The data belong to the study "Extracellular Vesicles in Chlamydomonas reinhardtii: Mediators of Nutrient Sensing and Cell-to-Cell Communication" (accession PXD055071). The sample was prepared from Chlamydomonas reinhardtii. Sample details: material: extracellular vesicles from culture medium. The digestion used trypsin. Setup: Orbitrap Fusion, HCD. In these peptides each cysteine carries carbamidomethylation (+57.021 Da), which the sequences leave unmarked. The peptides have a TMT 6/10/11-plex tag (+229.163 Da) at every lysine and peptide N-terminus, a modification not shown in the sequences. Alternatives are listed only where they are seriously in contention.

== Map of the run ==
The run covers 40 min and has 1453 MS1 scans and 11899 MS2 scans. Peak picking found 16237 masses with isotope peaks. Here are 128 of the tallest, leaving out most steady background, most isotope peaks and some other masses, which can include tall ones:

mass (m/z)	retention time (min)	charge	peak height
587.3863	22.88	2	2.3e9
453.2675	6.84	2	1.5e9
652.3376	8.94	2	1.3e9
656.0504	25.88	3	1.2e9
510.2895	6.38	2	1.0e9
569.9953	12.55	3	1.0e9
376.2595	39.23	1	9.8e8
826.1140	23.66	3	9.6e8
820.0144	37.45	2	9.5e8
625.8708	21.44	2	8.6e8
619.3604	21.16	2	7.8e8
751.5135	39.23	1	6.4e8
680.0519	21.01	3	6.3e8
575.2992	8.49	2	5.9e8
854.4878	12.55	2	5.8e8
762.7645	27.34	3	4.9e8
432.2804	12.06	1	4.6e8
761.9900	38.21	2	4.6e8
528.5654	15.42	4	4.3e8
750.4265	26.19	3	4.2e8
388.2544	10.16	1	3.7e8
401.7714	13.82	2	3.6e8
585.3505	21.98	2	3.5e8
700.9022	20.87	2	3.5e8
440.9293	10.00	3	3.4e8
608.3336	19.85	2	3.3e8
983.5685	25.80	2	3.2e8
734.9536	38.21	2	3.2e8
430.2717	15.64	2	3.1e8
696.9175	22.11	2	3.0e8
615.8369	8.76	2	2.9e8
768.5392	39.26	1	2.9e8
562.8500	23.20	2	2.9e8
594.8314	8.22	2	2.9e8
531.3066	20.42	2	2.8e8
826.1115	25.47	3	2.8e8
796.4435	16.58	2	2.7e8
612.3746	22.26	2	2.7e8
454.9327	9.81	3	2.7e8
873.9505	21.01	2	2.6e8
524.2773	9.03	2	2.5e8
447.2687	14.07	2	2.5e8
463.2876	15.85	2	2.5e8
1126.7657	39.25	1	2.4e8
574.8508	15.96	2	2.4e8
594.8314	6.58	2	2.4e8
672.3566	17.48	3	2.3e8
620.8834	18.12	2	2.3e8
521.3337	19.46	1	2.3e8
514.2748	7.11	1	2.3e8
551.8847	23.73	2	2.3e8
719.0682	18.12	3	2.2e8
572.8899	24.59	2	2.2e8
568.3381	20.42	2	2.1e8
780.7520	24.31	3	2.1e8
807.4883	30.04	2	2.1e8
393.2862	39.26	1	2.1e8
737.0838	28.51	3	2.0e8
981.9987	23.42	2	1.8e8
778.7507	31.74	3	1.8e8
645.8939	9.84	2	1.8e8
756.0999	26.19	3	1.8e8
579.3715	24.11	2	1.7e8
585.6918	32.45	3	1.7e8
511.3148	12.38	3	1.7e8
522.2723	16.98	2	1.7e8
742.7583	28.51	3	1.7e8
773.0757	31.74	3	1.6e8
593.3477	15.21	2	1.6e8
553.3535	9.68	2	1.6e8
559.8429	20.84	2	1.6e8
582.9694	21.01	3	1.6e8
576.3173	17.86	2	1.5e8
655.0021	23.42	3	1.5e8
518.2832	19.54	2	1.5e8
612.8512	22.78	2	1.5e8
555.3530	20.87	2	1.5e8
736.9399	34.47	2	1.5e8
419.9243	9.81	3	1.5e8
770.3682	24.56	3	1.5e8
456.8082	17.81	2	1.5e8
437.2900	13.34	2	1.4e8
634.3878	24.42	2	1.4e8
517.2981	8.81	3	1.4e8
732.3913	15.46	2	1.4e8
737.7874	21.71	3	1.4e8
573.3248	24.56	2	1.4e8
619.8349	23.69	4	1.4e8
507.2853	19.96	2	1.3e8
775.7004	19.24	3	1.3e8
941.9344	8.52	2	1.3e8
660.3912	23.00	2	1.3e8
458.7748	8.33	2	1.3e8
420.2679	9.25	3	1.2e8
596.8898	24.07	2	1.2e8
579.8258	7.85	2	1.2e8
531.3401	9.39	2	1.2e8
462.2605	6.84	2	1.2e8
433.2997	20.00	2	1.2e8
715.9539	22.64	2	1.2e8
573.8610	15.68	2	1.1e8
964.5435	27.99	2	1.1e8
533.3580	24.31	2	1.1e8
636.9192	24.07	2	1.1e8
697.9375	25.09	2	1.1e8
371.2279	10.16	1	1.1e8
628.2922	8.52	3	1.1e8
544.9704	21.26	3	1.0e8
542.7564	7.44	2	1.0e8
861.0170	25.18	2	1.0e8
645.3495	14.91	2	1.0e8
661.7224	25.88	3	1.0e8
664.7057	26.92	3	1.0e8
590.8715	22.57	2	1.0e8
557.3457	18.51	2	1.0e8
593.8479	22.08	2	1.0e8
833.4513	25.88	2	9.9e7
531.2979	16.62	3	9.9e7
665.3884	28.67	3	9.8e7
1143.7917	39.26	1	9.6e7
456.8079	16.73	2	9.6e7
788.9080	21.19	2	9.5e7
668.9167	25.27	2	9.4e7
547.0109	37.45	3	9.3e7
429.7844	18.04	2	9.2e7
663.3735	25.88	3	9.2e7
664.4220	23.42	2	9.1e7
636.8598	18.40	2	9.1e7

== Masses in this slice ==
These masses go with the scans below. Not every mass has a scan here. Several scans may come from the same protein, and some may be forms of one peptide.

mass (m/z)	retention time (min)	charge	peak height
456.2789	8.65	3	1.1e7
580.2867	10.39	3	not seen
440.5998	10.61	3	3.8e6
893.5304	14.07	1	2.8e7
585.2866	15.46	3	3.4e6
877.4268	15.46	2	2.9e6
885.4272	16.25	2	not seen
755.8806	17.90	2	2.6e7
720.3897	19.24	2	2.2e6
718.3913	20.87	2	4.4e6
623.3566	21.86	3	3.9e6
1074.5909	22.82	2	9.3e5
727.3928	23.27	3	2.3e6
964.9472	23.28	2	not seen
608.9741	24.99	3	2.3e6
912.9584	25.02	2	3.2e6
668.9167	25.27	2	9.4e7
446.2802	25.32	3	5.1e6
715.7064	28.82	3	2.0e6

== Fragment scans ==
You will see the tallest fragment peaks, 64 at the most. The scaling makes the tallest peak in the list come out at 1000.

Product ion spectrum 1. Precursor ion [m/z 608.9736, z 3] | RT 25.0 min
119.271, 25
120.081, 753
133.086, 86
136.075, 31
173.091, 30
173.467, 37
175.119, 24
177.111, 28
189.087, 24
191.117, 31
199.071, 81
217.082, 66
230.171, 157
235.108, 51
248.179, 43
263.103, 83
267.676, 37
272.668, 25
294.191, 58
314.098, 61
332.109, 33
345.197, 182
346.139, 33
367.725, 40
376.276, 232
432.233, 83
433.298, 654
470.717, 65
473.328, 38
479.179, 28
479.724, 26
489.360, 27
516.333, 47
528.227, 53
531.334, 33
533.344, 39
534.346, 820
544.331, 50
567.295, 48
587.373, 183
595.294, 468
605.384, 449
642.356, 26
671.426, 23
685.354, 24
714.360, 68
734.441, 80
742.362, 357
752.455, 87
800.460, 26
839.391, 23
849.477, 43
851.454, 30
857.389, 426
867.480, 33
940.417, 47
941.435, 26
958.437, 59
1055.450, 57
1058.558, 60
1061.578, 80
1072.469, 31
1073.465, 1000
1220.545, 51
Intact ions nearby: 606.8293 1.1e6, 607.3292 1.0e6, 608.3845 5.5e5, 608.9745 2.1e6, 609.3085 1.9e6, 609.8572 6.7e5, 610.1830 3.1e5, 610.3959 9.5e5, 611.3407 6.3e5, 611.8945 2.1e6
Assigned peaks:
| m/z | ion |
|---|---|
| 376.276 | y1 |
| 433.298 | y2 |
| 534.346 | y3 |
| 267.676 | y3++ |
| 605.384 | y4 |
| 752.455 | y5 |
| 867.480 | y6 |
| 345.197 | b1 |
| 432.233 | b2 |
| 595.294 | b3 |
| 742.362 | b4 |
| 857.389 | b5 |
| 958.437 | b6 |
| 1073.465 | b7 |
| 516.333 | y3-H2O |
| 587.373 | y4-H2O |
| 294.191 | y4-H2O++ |
| 734.441 | y5-H2O |
| 367.725 | y5-H2O++ |
| 849.477 | y6-H2O |
| 1055.450 | b7-H2O |
| 567.295 | a3 |
| 173.091 | internal AT |
| 189.087 | internal DT-CO |
| 199.071 | internal DT-H2O |
| 217.082 | internal DT |
| 235.108 | internal FD-CO |
| 263.103 | internal FD |
| 314.098 | internal DTD-H2O |
| 332.109 | internal DTD |
| 479.179 | internal FDTD |
| 120.081 | Imm-F |
| 136.075 | Imm-Y |
| 230.171 | cleaved tag |
Rank 1: N[Deamidated]SYFDTDFATGK - firm, 99%
Source protein: Pherophorin domain-containing protein (CHLRE_09g409901v5, A0A2K3DFJ2)

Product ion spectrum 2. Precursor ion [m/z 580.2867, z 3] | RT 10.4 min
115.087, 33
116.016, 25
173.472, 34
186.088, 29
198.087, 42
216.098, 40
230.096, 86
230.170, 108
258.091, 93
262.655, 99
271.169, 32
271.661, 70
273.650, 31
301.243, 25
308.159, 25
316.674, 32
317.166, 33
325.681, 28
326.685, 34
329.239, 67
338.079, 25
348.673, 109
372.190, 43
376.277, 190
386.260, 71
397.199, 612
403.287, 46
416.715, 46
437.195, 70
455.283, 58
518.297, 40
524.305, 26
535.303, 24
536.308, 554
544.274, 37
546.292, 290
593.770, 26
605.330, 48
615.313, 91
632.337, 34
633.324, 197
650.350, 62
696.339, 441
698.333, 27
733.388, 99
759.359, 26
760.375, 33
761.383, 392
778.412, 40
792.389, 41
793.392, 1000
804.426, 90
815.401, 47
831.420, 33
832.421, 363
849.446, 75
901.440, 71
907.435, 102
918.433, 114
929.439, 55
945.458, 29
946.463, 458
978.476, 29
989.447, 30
Assigned peaks:
| m/z | ion |
|---|---|
| 376.277 | y1 |
| 536.308 | y2 |
| 696.339 | y3 |
| 348.673 | y3++ |
| 793.392 | y4 |
| 397.199 | y4++ |
| 907.435 | y5 |
| 978.476 | y6 |
| 329.239 | b1 |
| 386.260 | b2 |
| 546.292 | b3 |
| 633.324 | b4 |
| 761.383 | b5 |
| 832.421 | b6 |
| 946.463 | b7 |
| 615.313 | b4-H2O |
| 815.401 | b6-NH3 |
| 929.439 | b7-NH3 |
| 301.243 | a1 |
| 518.297 | a3 |
| 605.330 | a4 |
| 733.388 | a5 |
| 804.426 | a6 |
| 186.088 | internal AN |
| 198.087 | internal SQ-H2O |
| 216.098 | internal SQ |
| 230.096 | internal PC-CO |
| 258.091 | internal PC |
| 230.170 | cleaved tag |
Rank 1: VGCSQANPCCK - firm, 99%
Source protein: Pherophorin domain-containing protein (CHLRE_09g409901v5, A0A2K3DFJ2)

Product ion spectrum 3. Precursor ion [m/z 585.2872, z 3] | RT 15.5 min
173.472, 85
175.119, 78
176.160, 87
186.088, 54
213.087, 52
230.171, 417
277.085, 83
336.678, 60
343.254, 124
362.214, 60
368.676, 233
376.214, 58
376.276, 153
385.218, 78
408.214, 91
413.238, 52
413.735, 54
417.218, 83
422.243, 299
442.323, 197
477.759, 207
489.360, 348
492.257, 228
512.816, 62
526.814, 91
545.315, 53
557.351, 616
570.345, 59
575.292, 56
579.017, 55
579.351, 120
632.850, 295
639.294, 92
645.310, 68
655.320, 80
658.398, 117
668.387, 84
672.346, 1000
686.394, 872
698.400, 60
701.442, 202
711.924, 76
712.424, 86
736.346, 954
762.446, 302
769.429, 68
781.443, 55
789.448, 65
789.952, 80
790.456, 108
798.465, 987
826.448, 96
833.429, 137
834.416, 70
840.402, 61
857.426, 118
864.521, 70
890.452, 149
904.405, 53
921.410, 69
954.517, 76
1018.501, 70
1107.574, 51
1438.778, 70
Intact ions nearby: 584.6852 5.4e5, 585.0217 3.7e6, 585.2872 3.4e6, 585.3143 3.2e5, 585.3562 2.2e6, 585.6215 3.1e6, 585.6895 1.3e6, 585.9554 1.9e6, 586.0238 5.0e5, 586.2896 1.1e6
Assigned peaks:
| m/z | ion |
|---|---|
| 175.119 | y1 |
| 492.257 | y4 |
| 639.294 | y5 |
| 736.346 | y6 |
| 368.676 | y6++ |
| 343.254 | b1 |
| 442.323 | b2 |
| 557.351 | b3 |
| 686.394 | b4 |
| 833.429 | b5 |
| 890.452 | b6 |
| 1018.501 | b7 |
| 575.292 | y5-CH4SO |
| 672.346 | y6-CH4SO |
| 336.678 | y6-CH4SO++ |
| 857.426 | y8-CH4SO |
| 904.405 | y8-NH3 |
| 668.387 | b4-H2O |
| 769.429 | b5-CH4SO |
| 826.448 | b6-CH4SO |
| 954.517 | b7-CH4SO |
| 658.398 | a4 |
| 230.171 | cleaved tag |
Rank 1: LVDEM[Oxidation]GQPM[Oxidation]GPYR - firm, 99%
Source protein: PPM-type phosphatase domain-containing protein (CHLRE_01g030200v5, A8HQG8)

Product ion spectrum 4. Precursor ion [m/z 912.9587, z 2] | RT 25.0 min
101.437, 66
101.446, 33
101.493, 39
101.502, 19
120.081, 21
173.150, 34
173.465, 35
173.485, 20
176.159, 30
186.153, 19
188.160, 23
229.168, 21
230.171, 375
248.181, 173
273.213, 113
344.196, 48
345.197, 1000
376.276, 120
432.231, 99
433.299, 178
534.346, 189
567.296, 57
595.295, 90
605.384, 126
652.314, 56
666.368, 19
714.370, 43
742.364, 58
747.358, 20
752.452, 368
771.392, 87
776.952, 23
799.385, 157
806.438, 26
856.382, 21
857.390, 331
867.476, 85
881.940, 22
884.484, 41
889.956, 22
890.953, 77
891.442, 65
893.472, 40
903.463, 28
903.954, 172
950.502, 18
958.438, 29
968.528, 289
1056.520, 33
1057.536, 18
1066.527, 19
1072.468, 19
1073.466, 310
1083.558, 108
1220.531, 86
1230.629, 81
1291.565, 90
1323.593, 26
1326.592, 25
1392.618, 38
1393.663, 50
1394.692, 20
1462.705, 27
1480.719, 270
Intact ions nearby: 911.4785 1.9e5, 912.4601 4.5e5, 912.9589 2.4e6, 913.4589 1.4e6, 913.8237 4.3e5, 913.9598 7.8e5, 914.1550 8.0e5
Same neutral mass as scan 1, at another charge and at about the same time. Shared peaks include that scan's b6, b7, y1, y2, y3, y4, y5 and y6.
Assigned peaks:
| m/z | ion |
|---|---|
| 376.276 | y1 |
| 433.299 | y2 |
| 534.346 | y3 |
| 605.384 | y4 |
| 752.452 | y5 |
| 867.476 | y6 |
| 968.528 | y7 |
| 1083.558 | y8 |
| 1230.629 | y9 |
| 1480.719 | y11 |
| 345.197 | b1 |
| 432.231 | b2 |
| 595.295 | b3 |
| 742.364 | b4 |
| 857.390 | b5 |
| 958.438 | b6 |
| 1073.466 | b7 |
| 1220.531 | b8 |
| 1291.565 | b9 |
| 1392.618 | b10 |
| 1066.527 | y8-NH3 |
| 1462.705 | y11-H2O |
| 567.296 | a3 |
| 714.370 | a4 |
| 903.954 | p-H2O++ |
| 120.081 | Imm-F |
| 230.171 | cleaved tag |
Rank 1: N[Deamidated]SYFDTDFATGK - firm, 99%
Source protein: Pherophorin domain-containing protein (CHLRE_09g409901v5, A0A2K3DFJ2)

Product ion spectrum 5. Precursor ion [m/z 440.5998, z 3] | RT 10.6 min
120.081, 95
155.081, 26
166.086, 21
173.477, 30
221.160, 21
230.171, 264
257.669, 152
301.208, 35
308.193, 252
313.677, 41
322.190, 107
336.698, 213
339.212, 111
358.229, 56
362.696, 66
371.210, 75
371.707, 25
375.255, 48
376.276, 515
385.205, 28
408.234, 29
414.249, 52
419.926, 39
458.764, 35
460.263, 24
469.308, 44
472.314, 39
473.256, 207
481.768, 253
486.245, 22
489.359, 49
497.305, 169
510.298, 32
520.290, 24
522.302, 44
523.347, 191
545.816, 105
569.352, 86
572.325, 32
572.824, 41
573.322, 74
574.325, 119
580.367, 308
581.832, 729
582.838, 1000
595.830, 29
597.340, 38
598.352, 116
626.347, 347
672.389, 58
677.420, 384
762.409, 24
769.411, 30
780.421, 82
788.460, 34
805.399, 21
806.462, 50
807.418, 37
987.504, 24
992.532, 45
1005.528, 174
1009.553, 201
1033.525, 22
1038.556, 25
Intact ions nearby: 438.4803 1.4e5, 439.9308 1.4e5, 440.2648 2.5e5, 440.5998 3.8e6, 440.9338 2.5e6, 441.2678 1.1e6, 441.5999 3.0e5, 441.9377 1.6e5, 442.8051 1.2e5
Assigned peaks:
| m/z | ion |
|---|---|
| 376.276 | y1 |
| 523.347 | y2 |
| 580.367 | y3 |
| 677.420 | y4 |
| 339.212 | y4++ |
| 806.462 | y5 |
| 510.298 | y7++ |
| 301.208 | b1 |
| 358.229 | b2 |
| 257.669 | b3++ |
| 322.190 | b4++ |
| 497.305 | b3-NH3 |
| 626.347 | b4-NH3 |
| 313.677 | b4-NH3++ |
| 780.421 | b6-NH3 |
| 120.081 | Imm-F |
| 230.171 | cleaved tag |
Rank 1: AGREPGFK - firm, 99%
Source protein: PPM-type phosphatase domain-containing protein (CHLRE_01g030200v5, A8HQG8)

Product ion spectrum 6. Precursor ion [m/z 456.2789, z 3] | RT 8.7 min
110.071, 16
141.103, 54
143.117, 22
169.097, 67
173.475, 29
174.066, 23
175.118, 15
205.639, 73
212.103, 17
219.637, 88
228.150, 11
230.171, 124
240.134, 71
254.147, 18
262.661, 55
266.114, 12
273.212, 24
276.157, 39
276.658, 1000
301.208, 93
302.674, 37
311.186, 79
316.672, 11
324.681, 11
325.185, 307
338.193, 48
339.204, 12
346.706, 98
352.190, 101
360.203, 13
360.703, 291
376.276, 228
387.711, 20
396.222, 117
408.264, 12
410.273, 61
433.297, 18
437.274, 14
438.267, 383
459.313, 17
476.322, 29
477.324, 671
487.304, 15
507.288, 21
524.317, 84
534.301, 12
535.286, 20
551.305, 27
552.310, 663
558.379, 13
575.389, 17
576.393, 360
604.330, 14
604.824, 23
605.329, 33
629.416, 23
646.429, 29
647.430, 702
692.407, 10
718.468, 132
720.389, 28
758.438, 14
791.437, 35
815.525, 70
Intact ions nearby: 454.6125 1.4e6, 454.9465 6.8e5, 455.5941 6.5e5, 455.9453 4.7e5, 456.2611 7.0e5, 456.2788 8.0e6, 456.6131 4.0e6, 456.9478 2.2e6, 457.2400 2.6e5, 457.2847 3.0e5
Assigned peaks:
| m/z | ion |
|---|---|
| 376.276 | y1 |
| 477.324 | y2 |
| 576.393 | y3 |
| 647.430 | y4 |
| 718.468 | y5 |
| 815.525 | y6 |
| 408.264 | y6++ |
| 301.208 | b1 |
| 438.267 | b2 |
| 219.637 | b2++ |
| 552.310 | b3 |
| 276.658 | b3++ |
| 325.185 | b4++ |
| 360.703 | b5++ |
| 791.437 | b6 |
| 396.222 | b6++ |
| 459.313 | y2-H2O |
| 558.379 | y3-H2O |
| 629.416 | y4-H2O |
| 534.301 | b3-H2O |
| 535.286 | b3-NH3 |
| 316.672 | b4-NH3++ |
| 352.190 | b5-NH3++ |
| 387.711 | b6-NH3++ |
| 273.212 | a1 |
| 410.273 | a2 |
| 524.317 | a3 |
| 141.103 | internal PA-CO |
| 169.097 | internal PA |
| 212.103 | internal NP |
| 240.134 | internal PAA |
| 339.204 | internal PAAV |
| 110.071 | Imm-H |
| 230.171 | cleaved tag |
Rank 1: AHNPAAVTK - firm, 99%
Source protein: Peptidyl-prolyl cis-trans isomerase (CHLRE_12g495951v5, A8JDL5)

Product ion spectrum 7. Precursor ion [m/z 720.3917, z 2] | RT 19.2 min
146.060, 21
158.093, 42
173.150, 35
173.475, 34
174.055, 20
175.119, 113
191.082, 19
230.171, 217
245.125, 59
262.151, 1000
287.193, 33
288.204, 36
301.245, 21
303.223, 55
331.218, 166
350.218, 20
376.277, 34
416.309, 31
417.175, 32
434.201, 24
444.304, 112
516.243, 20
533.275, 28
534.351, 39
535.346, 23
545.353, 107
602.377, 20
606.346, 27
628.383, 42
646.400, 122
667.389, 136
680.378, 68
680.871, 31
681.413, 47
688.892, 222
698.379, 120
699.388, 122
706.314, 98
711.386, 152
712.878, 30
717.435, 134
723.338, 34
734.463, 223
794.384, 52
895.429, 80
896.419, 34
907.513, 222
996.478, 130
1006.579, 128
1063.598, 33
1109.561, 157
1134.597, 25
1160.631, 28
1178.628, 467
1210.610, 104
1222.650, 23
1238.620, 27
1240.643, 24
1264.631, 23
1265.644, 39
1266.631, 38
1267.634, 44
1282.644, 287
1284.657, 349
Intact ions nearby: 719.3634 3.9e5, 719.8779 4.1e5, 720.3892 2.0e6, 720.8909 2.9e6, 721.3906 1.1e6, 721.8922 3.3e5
Assigned peaks:
| m/z | ion |
|---|---|
| 175.119 | y1 |
| 262.151 | y2 |
| 434.201 | y4 |
| 533.275 | y5 |
| 723.338 | y6 |
| 794.384 | y7 |
| 895.429 | y8 |
| 996.478 | y9 |
| 1109.561 | y10 |
| 331.218 | b1 |
| 444.304 | b2 |
| 545.353 | b3 |
| 646.400 | b4 |
| 717.435 | b5 |
| 907.513 | b6 |
| 1006.579 | b7 |
| 1063.598 | b8 |
| 1178.628 | b9 |
| 158.093 | y1-NH3 |
| 245.125 | y2-NH3 |
| 417.175 | y4-NH3 |
| 516.243 | y5-NH3 |
| 706.314 | y6-NH3 |
| 628.383 | b4-H2O |
| 1160.631 | b9-H2O |
| 303.223 | a1 |
| 416.309 | a2 |
| 711.386 | p-H2O++ |
| 230.171 | cleaved tag |
Rank 1: TLTTAW[Trp->Kynurenin]VGDSR - good, 90%
Source protein: PPM-type phosphatase domain-containing protein (CHLRE_01g030200v5, A8HQG8)

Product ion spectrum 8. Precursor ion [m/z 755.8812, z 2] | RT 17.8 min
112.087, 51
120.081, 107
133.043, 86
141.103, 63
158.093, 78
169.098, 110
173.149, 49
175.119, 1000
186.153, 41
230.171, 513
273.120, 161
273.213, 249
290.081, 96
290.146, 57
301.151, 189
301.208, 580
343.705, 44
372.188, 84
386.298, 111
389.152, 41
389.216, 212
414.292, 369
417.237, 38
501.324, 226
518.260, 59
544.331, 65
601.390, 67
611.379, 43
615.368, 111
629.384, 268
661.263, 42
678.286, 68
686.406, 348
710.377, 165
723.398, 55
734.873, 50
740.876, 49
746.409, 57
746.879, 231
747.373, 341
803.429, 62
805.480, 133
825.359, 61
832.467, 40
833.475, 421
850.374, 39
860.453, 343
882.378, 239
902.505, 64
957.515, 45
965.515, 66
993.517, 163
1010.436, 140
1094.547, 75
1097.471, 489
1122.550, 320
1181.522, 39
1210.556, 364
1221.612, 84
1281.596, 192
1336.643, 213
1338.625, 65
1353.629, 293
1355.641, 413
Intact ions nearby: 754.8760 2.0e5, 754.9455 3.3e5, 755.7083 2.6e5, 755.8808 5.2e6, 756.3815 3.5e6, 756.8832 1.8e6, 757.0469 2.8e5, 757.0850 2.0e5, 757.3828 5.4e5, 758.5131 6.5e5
Assigned peaks:
| m/z | ion |
|---|---|
| 175.119 | y1 |
| 290.146 | y2 |
| 389.216 | y3 |
| 518.260 | y4 |
| 678.286 | y5 |
| 825.359 | y6 |
| 882.378 | y7 |
| 1010.436 | y8 |
| 1097.471 | y9 |
| 1210.556 | y10 |
| 301.208 | b1 |
| 414.292 | b2 |
| 501.324 | b3 |
| 629.384 | b4 |
| 686.406 | b5 |
| 833.475 | b6 |
| 1122.550 | b8 |
| 1221.612 | b9 |
| 1336.643 | b10 |
| 158.093 | y1-NH3 |
| 273.120 | y2-NH3 |
| 372.188 | y3-NH3 |
| 661.263 | y5-NH3 |
| 611.379 | b4-H2O |
| 273.213 | a1 |
| 386.298 | a2 |
| 601.390 | a4 |
| 805.480 | a6 |
| 1094.547 | a8 |
| 746.879 | p-H2O++ |
| 747.373 | p-NH3++ |
| 290.081 | internal CE |
| 389.152 | internal CEV |
| 112.087 | Imm-R-NH3 |
| 120.081 | Imm-F |
| 133.043 | Imm-C(cam) |
| 230.171 | cleaved tag |
Rank 1: ALSQGFCEVDR - firm, 99%
Source protein: PPM-type phosphatase domain-containing protein (CHLRE_01g030200v5, A8HQG8)

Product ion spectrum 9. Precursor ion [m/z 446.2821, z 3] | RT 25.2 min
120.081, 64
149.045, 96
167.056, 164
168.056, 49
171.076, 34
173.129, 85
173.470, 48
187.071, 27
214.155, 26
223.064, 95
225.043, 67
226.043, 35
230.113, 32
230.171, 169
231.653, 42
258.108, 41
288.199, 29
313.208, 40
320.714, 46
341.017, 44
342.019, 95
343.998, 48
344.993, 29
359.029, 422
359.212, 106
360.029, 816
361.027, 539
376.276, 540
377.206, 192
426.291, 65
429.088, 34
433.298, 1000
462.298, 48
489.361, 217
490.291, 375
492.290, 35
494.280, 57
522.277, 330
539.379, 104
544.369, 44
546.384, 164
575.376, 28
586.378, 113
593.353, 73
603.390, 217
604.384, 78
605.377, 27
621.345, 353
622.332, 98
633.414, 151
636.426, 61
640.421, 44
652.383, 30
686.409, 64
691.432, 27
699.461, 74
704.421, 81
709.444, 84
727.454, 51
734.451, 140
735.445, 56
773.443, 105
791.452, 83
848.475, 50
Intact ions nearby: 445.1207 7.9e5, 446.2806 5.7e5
Assigned peaks:
| m/z | ion |
|---|---|
| 376.276 | y1 |
| 433.298 | y2 |
| 546.384 | y3 |
| 633.414 | y4 |
| 377.206 | b1 |
| 490.291 | b2 |
| 704.421 | b4 |
| 791.452 | b5 |
| 426.291 | b2-CH4SO |
| 539.379 | b3-CH4SO |
| 640.421 | b4-CH4SO |
| 686.409 | b4-H2O |
| 727.454 | b5-CH4SO |
| 773.443 | b5-H2O |
| 462.298 | a2 |
| 575.376 | a3 |
| 230.171 | cleaved tag |
Rank 1: M[Oxidation]LLTSLGK - firm, 99%
Source protein: Pherophorin domain-containing protein (CHLRE_09g409901v5, A0A2K3DFJ2)

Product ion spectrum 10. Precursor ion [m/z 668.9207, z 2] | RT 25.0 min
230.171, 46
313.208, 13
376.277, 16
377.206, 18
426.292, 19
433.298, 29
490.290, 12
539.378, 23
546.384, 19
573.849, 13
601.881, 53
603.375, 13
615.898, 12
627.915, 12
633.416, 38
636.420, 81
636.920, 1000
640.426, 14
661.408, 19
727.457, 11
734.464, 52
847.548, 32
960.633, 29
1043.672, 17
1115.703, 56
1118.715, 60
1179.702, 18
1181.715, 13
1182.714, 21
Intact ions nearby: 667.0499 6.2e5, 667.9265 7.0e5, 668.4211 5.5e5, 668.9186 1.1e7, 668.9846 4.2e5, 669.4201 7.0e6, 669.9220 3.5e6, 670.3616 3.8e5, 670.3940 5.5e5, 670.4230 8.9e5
The same neutral mass as scan 9, in a different charge state and at about the same time. Shared peaks include that scan's b1, b2, y1, y2, y3 and y4.
Assigned peaks:
| m/z | ion |
|---|---|
| 376.277 | y1 |
| 433.298 | y2 |
| 546.384 | y3 |
| 633.416 | y4 |
| 734.464 | y5 |
| 847.548 | y6 |
| 960.633 | y7 |
| 377.206 | b1 |
| 490.290 | b2 |
| 603.375 | b3 |
| 426.292 | b2-CH4SO |
| 539.378 | b3-CH4SO |
| 640.426 | b4-CH4SO |
| 727.457 | b5-CH4SO |
| 636.920 | p-CH4SO++ |
| 230.171 | cleaved tag |
Rank 1: M[Oxidation]LLTSLGK - good, 90%
Source protein: Pherophorin domain-containing protein (CHLRE_09g409901v5, A0A2K3DFJ2)

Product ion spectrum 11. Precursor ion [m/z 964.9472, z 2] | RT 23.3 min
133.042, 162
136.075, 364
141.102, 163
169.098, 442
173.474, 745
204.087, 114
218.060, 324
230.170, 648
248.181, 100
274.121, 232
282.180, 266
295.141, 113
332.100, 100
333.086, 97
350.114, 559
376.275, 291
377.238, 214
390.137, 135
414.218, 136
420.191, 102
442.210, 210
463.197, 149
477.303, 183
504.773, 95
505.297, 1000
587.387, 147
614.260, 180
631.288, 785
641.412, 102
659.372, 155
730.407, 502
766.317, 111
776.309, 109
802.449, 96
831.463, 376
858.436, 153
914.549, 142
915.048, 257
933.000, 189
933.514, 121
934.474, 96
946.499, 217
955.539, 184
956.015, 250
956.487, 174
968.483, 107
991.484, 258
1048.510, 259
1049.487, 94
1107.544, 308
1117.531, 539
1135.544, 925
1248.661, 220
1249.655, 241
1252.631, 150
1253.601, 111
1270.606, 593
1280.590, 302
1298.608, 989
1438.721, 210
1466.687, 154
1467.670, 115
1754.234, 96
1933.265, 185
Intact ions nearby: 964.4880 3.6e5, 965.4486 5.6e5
Assigned peaks:
| m/z | ion |
|---|---|
| 350.114 | y3 |
| 463.197 | y4 |
| 631.288 | y6 |
| 377.238 | b1 |
| 505.297 | b2 |
| 659.372 | b4 |
| 730.407 | b5 |
| 831.463 | b6 |
| 991.484 | b7 |
| 1048.510 | b8 |
| 1135.544 | b9 |
| 1298.608 | b10 |
| 1466.687 | b12 |
| 332.100 | y3-H2O |
| 333.086 | y3-NH3 |
| 614.260 | y6-NH3 |
| 1117.531 | b9-H2O |
| 1280.590 | b10-H2O |
| 477.303 | a2 |
| 1107.544 | a9 |
| 1270.606 | a10 |
| 141.102 | internal PA-CO |
| 169.098 | internal PA |
| 218.060 | internal CG |
| 274.121 | internal LC |
| 282.180 | internal PAL |
| 442.210 | internal PALC |
| 133.042 | Imm-C(cam) |
| 136.075 | Imm-Y |
| 230.170 | cleaved tag |
Rank 1: FQPGATCGSYPALCGN - firm, 99%
Source protein: Pherophorin domain-containing protein (CHLRE_09g409901v5, A0A2K3DFJ2)

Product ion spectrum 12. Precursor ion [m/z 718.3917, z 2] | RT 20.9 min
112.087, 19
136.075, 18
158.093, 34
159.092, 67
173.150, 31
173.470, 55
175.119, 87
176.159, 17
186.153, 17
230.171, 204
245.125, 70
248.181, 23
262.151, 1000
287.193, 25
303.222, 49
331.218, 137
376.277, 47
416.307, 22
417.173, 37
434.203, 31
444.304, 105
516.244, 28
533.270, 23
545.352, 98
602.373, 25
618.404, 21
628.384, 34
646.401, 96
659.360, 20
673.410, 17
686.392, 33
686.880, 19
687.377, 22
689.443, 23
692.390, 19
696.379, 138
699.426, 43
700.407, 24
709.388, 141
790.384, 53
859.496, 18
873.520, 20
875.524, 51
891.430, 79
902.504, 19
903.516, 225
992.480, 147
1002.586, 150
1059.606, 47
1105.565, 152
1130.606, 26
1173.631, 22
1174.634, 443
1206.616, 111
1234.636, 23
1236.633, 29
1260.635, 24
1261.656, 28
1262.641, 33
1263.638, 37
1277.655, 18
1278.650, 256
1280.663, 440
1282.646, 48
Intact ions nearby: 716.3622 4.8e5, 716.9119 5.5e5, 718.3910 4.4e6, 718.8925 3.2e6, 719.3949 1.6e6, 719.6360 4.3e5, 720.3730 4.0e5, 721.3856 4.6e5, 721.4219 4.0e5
Against scan 7, the neutral mass is about 4.00 Da lighter. Recurring here: that scan's b1, b2, b3, b4, y1, y2, y4 and y5. Shifted by that mass: scan 7's b6 to 903.516, b7 to 1002.586, b8 to 1059.606, b9 to 1174.634, y7 to 790.384.
Assigned peaks:
| m/z | ion |
|---|---|
| 175.119 | y1 |
| 262.151 | y2 |
| 434.203 | y4 |
| 533.270 | y5 |
| 790.384 | y7 |
| 891.430 | y8 |
| 992.480 | y9 |
| 1105.565 | y10 |
| 331.218 | b1 |
| 444.304 | b2 |
| 545.352 | b3 |
| 646.401 | b4 |
| 903.516 | b6 |
| 1002.586 | b7 |
| 1059.606 | b8 |
| 1174.634 | b9 |
| 1261.656 | b10 |
| 158.093 | y1-NH3 |
| 245.125 | y2-NH3 |
| 417.173 | y4-NH3 |
| 516.244 | y5-NH3 |
| 628.384 | b4-H2O |
| 699.426 | b5-H2O |
| 303.222 | a1 |
| 416.307 | a2 |
| 618.404 | a4 |
| 875.524 | a6 |
| 709.388 | p-H2O++ |
| 112.087 | Imm-R-NH3 |
| 159.092 | Imm-W |
| 230.171 | cleaved tag |
Rank 1: TLTTAWVGDSR - firm, 99%
Source protein: PPM-type phosphatase domain-containing protein (CHLRE_01g030200v5, A8HQG8)

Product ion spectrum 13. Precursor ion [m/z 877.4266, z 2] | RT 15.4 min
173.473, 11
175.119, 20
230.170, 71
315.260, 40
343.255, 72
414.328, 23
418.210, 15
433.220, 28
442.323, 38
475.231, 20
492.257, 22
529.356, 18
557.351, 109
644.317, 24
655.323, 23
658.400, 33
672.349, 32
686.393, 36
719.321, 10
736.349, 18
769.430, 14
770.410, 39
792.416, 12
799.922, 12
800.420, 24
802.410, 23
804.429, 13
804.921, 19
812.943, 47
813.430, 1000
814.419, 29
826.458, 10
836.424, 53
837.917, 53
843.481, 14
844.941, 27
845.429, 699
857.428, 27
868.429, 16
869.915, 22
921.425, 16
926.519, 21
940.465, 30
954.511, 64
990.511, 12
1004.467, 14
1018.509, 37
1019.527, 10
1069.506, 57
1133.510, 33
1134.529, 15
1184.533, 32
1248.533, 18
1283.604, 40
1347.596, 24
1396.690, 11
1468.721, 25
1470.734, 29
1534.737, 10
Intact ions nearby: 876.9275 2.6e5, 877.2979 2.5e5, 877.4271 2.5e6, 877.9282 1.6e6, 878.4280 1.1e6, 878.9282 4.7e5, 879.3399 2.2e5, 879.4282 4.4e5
The same neutral mass as scan 3, at another charge and at about the same time. The peaks in common include that scan's b1, b2, b3, b4, b7, y1, y4 and y6.
Assigned peaks:
| m/z | ion |
|---|---|
| 175.119 | y1 |
| 492.257 | y4 |
| 736.349 | y6 |
| 921.425 | y8 |
| 343.255 | b1 |
| 442.323 | b2 |
| 557.351 | b3 |
| 686.393 | b4 |
| 1018.509 | b7 |
| 418.210 | y3-NH3 |
| 475.231 | y4-NH3 |
| 672.349 | y6-CH4SO |
| 719.321 | y6-NH3 |
| 857.428 | y8-CH4SO |
| 1004.467 | y9-CH4SO |
| 1133.510 | y10-CH4SO |
| 1248.533 | y11-CH4SO |
| 1347.596 | y12-CH4SO |
| 769.430 | b5-CH4SO |
| 954.511 | b7-CH4SO |
| 315.260 | a1 |
| 414.328 | a2 |
| 529.356 | a3 |
| 658.400 | a4 |
| 990.511 | a7 |
| 845.429 | p-CH4SO++ |
| 868.429 | p-H2O++ |
| 230.170 | cleaved tag |
Rank 1: LVDEM[Oxidation]GQPM[Oxidation]GPYR - firm, 99%
Source protein: PPM-type phosphatase domain-containing protein (CHLRE_01g030200v5, A8HQG8)

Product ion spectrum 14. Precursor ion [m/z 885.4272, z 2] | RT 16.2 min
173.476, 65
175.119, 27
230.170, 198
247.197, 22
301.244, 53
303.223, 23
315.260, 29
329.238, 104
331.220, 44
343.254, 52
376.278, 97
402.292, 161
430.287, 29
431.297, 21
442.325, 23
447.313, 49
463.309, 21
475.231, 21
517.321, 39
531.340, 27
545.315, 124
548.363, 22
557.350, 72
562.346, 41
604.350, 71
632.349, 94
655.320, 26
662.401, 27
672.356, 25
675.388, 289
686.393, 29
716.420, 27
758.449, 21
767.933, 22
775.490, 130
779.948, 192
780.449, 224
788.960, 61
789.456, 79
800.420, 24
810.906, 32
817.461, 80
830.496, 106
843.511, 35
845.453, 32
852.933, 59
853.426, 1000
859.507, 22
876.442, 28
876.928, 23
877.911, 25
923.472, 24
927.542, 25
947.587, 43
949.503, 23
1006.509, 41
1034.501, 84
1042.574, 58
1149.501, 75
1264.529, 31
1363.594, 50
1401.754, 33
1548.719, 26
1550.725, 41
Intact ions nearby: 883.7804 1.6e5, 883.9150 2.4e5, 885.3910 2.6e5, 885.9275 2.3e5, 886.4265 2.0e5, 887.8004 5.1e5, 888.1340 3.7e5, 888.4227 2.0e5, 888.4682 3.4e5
Assigned peaks:
| m/z | ion |
|---|---|
| 175.119 | y1 |
| 343.254 | b1 |
| 442.325 | b2 |
| 557.350 | b3 |
| 686.393 | b4 |
| 1034.501 | b7 |
| 475.231 | y4-NH3 |
| 1149.501 | y10-CH4SO |
| 1264.529 | y11-CH4SO |
| 1363.594 | y12-CH4SO |
| 315.260 | a1 |
| 1006.509 | a7 |
| 853.426 | p-CH4SO++ |
| 230.170 | cleaved tag |
Rank 1: LVDEM[Dioxidation]GQPM[Oxidation]GPYR - tentative, 40%; or another sequence or form - tentative, 60%
Source protein: PPM-type phosphatase domain-containing protein (CHLRE_01g030200v5, A8HQG8), if the peptide is right

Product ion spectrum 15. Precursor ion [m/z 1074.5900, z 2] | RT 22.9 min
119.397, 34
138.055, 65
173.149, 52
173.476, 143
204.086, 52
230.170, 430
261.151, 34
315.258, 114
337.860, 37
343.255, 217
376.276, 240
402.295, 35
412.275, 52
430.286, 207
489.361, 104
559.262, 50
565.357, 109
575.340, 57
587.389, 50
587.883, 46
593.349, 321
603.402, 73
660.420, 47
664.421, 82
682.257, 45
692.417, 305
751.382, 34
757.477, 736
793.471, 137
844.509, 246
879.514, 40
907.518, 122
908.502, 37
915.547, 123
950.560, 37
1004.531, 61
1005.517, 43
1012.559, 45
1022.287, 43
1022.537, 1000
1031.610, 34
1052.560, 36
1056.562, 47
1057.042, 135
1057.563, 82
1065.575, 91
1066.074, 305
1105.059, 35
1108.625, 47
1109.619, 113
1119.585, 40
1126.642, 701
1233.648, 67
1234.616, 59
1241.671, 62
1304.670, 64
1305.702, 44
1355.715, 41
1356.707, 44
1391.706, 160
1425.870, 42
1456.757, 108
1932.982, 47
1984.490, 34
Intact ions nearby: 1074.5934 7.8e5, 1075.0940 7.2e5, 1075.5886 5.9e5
Assigned peaks:
| m/z | ion |
|---|---|
| 376.276 | y1 |
| 489.361 | y2 |
| 603.402 | y3 |
| 660.420 | y4 |
| 757.477 | y5 |
| 844.509 | y6 |
| 915.547 | y7 |
| 1126.642 | y9 |
| 1241.671 | y10 |
| 1355.715 | y11 |
| 1456.757 | y12 |
| 343.255 | b1 |
| 430.286 | b2 |
| 593.349 | b3 |
| 692.417 | b4 |
| 793.471 | b5 |
| 907.518 | b6 |
| 1022.537 | b7 |
| 1119.585 | b8 |
| 1304.670 | b10 |
| 1391.706 | b11 |
| 1012.559 | y8-NH3 |
| 1108.625 | y9-H2O |
| 1109.619 | y9-NH3 |
| 412.275 | b2-H2O |
| 575.340 | b3-H2O |
| 1004.531 | b7-H2O |
| 1005.517 | b7-NH3 |
| 315.258 | a1 |
| 402.295 | a2 |
| 565.357 | a3 |
| 664.421 | a4 |
| 879.514 | a6 |
| 1065.575 | p-H2O++ |
| 1066.074 | p-NH3++ |
| 230.170 | cleaved tag |
| 1356.707 | y11 iso1 |
Rank 1: LSYVTNDPNASPGNLK - firm, 99%
Source protein: PPM-type phosphatase domain-containing protein (CHLRE_01g030200v5, A8HQG8)

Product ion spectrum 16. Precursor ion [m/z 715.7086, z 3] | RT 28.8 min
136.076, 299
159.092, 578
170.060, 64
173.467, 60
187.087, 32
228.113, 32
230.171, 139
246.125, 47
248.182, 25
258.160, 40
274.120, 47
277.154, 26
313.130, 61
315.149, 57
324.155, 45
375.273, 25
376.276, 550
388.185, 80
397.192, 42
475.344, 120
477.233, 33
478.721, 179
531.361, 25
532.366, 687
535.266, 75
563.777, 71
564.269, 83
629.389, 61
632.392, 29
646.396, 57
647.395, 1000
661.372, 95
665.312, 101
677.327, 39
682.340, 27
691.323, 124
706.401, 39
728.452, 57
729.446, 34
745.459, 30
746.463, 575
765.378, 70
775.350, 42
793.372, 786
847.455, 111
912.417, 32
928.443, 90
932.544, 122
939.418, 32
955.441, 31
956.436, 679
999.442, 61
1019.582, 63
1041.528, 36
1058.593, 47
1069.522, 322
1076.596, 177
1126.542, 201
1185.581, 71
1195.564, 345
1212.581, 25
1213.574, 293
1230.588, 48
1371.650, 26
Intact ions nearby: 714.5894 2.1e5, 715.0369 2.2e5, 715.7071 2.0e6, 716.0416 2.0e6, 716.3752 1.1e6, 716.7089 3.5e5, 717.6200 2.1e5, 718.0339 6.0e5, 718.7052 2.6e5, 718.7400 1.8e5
Assigned peaks:
| m/z | ion |
|---|---|
| 376.276 | y1 |
| 475.344 | y2 |
| 532.366 | y3 |
| 647.395 | y4 |
| 746.463 | y5 |
| 932.544 | y6 |
| 1019.582 | y7 |
| 1076.596 | y8 |
| 477.233 | b2 |
| 564.269 | b3 |
| 665.312 | b4 |
| 793.372 | b5 |
| 956.436 | b6 |
| 1069.522 | b7 |
| 1126.542 | b8 |
| 1213.574 | b9 |
| 1058.593 | y8-H2O |
| 939.418 | b6-NH3 |
| 1195.564 | b9-H2O |
| 765.378 | a5 |
| 928.443 | a6 |
| 1041.528 | a7 |
| 1185.581 | a9 |
| 246.125 | internal SW-CO |
| 274.120 | internal SW |
| 277.154 | internal YL |
| 136.076 | Imm-Y |
| 159.092 | Imm-W |
| 230.171 | cleaved tag |
Rank 1: SCSTQYLGSWVN[Deamidated]GVK - firm, 99%
Source protein: Pherophorin domain-containing protein (CHLRE_09g409901v5, A0A2K3DFJ2)

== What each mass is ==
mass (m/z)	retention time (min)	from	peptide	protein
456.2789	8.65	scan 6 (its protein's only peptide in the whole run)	AHNPAAVTK	Peptidyl-prolyl cis-trans isomerase (A8JDL5) (rests on one peptide)
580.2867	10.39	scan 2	VGCSQANPCCK	Pherophorin domain-containing protein (A0A2K3DFJ2)
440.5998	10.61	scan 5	AGREPGFK	PPM-type phosphatase domain-containing protein (A8HQG8)
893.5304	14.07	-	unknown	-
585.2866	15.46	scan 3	LVDEM[Oxidation]GQPM[Oxidation]GPYR	PPM-type phosphatase domain-containing protein (A8HQG8)
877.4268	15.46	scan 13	LVDEM[Oxidation]GQPM[Oxidation]GPYR	PPM-type phosphatase domain-containing protein (A8HQG8)
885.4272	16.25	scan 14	LVDEM[Dioxidation]GQPM[Oxidation]GPYR (only a guess)	PPM-type phosphatase domain-containing protein (A8HQG8), if the peptide is right
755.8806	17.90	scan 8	ALSQGFCEVDR	PPM-type phosphatase domain-containing protein (A8HQG8)
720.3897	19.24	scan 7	TLTTAW[Trp->Kynurenin]VGDSR	PPM-type phosphatase domain-containing protein (A8HQG8)
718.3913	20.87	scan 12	TLTTAWVGDSR	PPM-type phosphatase domain-containing protein (A8HQG8)
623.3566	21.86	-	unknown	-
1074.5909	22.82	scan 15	LSYVTNDPNASPGNLK	PPM-type phosphatase domain-containing protein (A8HQG8)
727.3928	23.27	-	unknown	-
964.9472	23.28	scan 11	FQPGATCGSYPALCGN	Pherophorin domain-containing protein (A0A2K3DFJ2)
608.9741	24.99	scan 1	N[Deamidated]SYFDTDFATGK	Pherophorin domain-containing protein (A0A2K3DFJ2)
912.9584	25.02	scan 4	N[Deamidated]SYFDTDFATGK	Pherophorin domain-containing protein (A0A2K3DFJ2)
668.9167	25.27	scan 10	M[Oxidation]LLTSLGK	Pherophorin domain-containing protein (A0A2K3DFJ2)
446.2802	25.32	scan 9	M[Oxidation]LLTSLGK	Pherophorin domain-containing protein (A0A2K3DFJ2)
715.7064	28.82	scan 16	SCSTQYLGSWVN[Deamidated]GVK	Pherophorin domain-containing protein (A0A2K3DFJ2)

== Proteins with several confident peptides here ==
- Scans 1, 2, 4, 9, 10, 11 and 16: 5 peptides of Pherophorin domain-containing protein (CHLRE_09g409901v5, A0A2K3DFJ2). These scans cover residues 101-119, 127-141, 143-154 and 176-191 of its 313 residues.
- Scans 3, 5, 7, 8, 12, 13 and 15: 5 peptides of PPM-type phosphatase domain-containing protein (CHLRE_01g030200v5, A8HQG8). These scans cover residues 93-108, 153-160, 219-229, 254-264 and 305-317 of its 424 residues. Scan 14 may belong here too.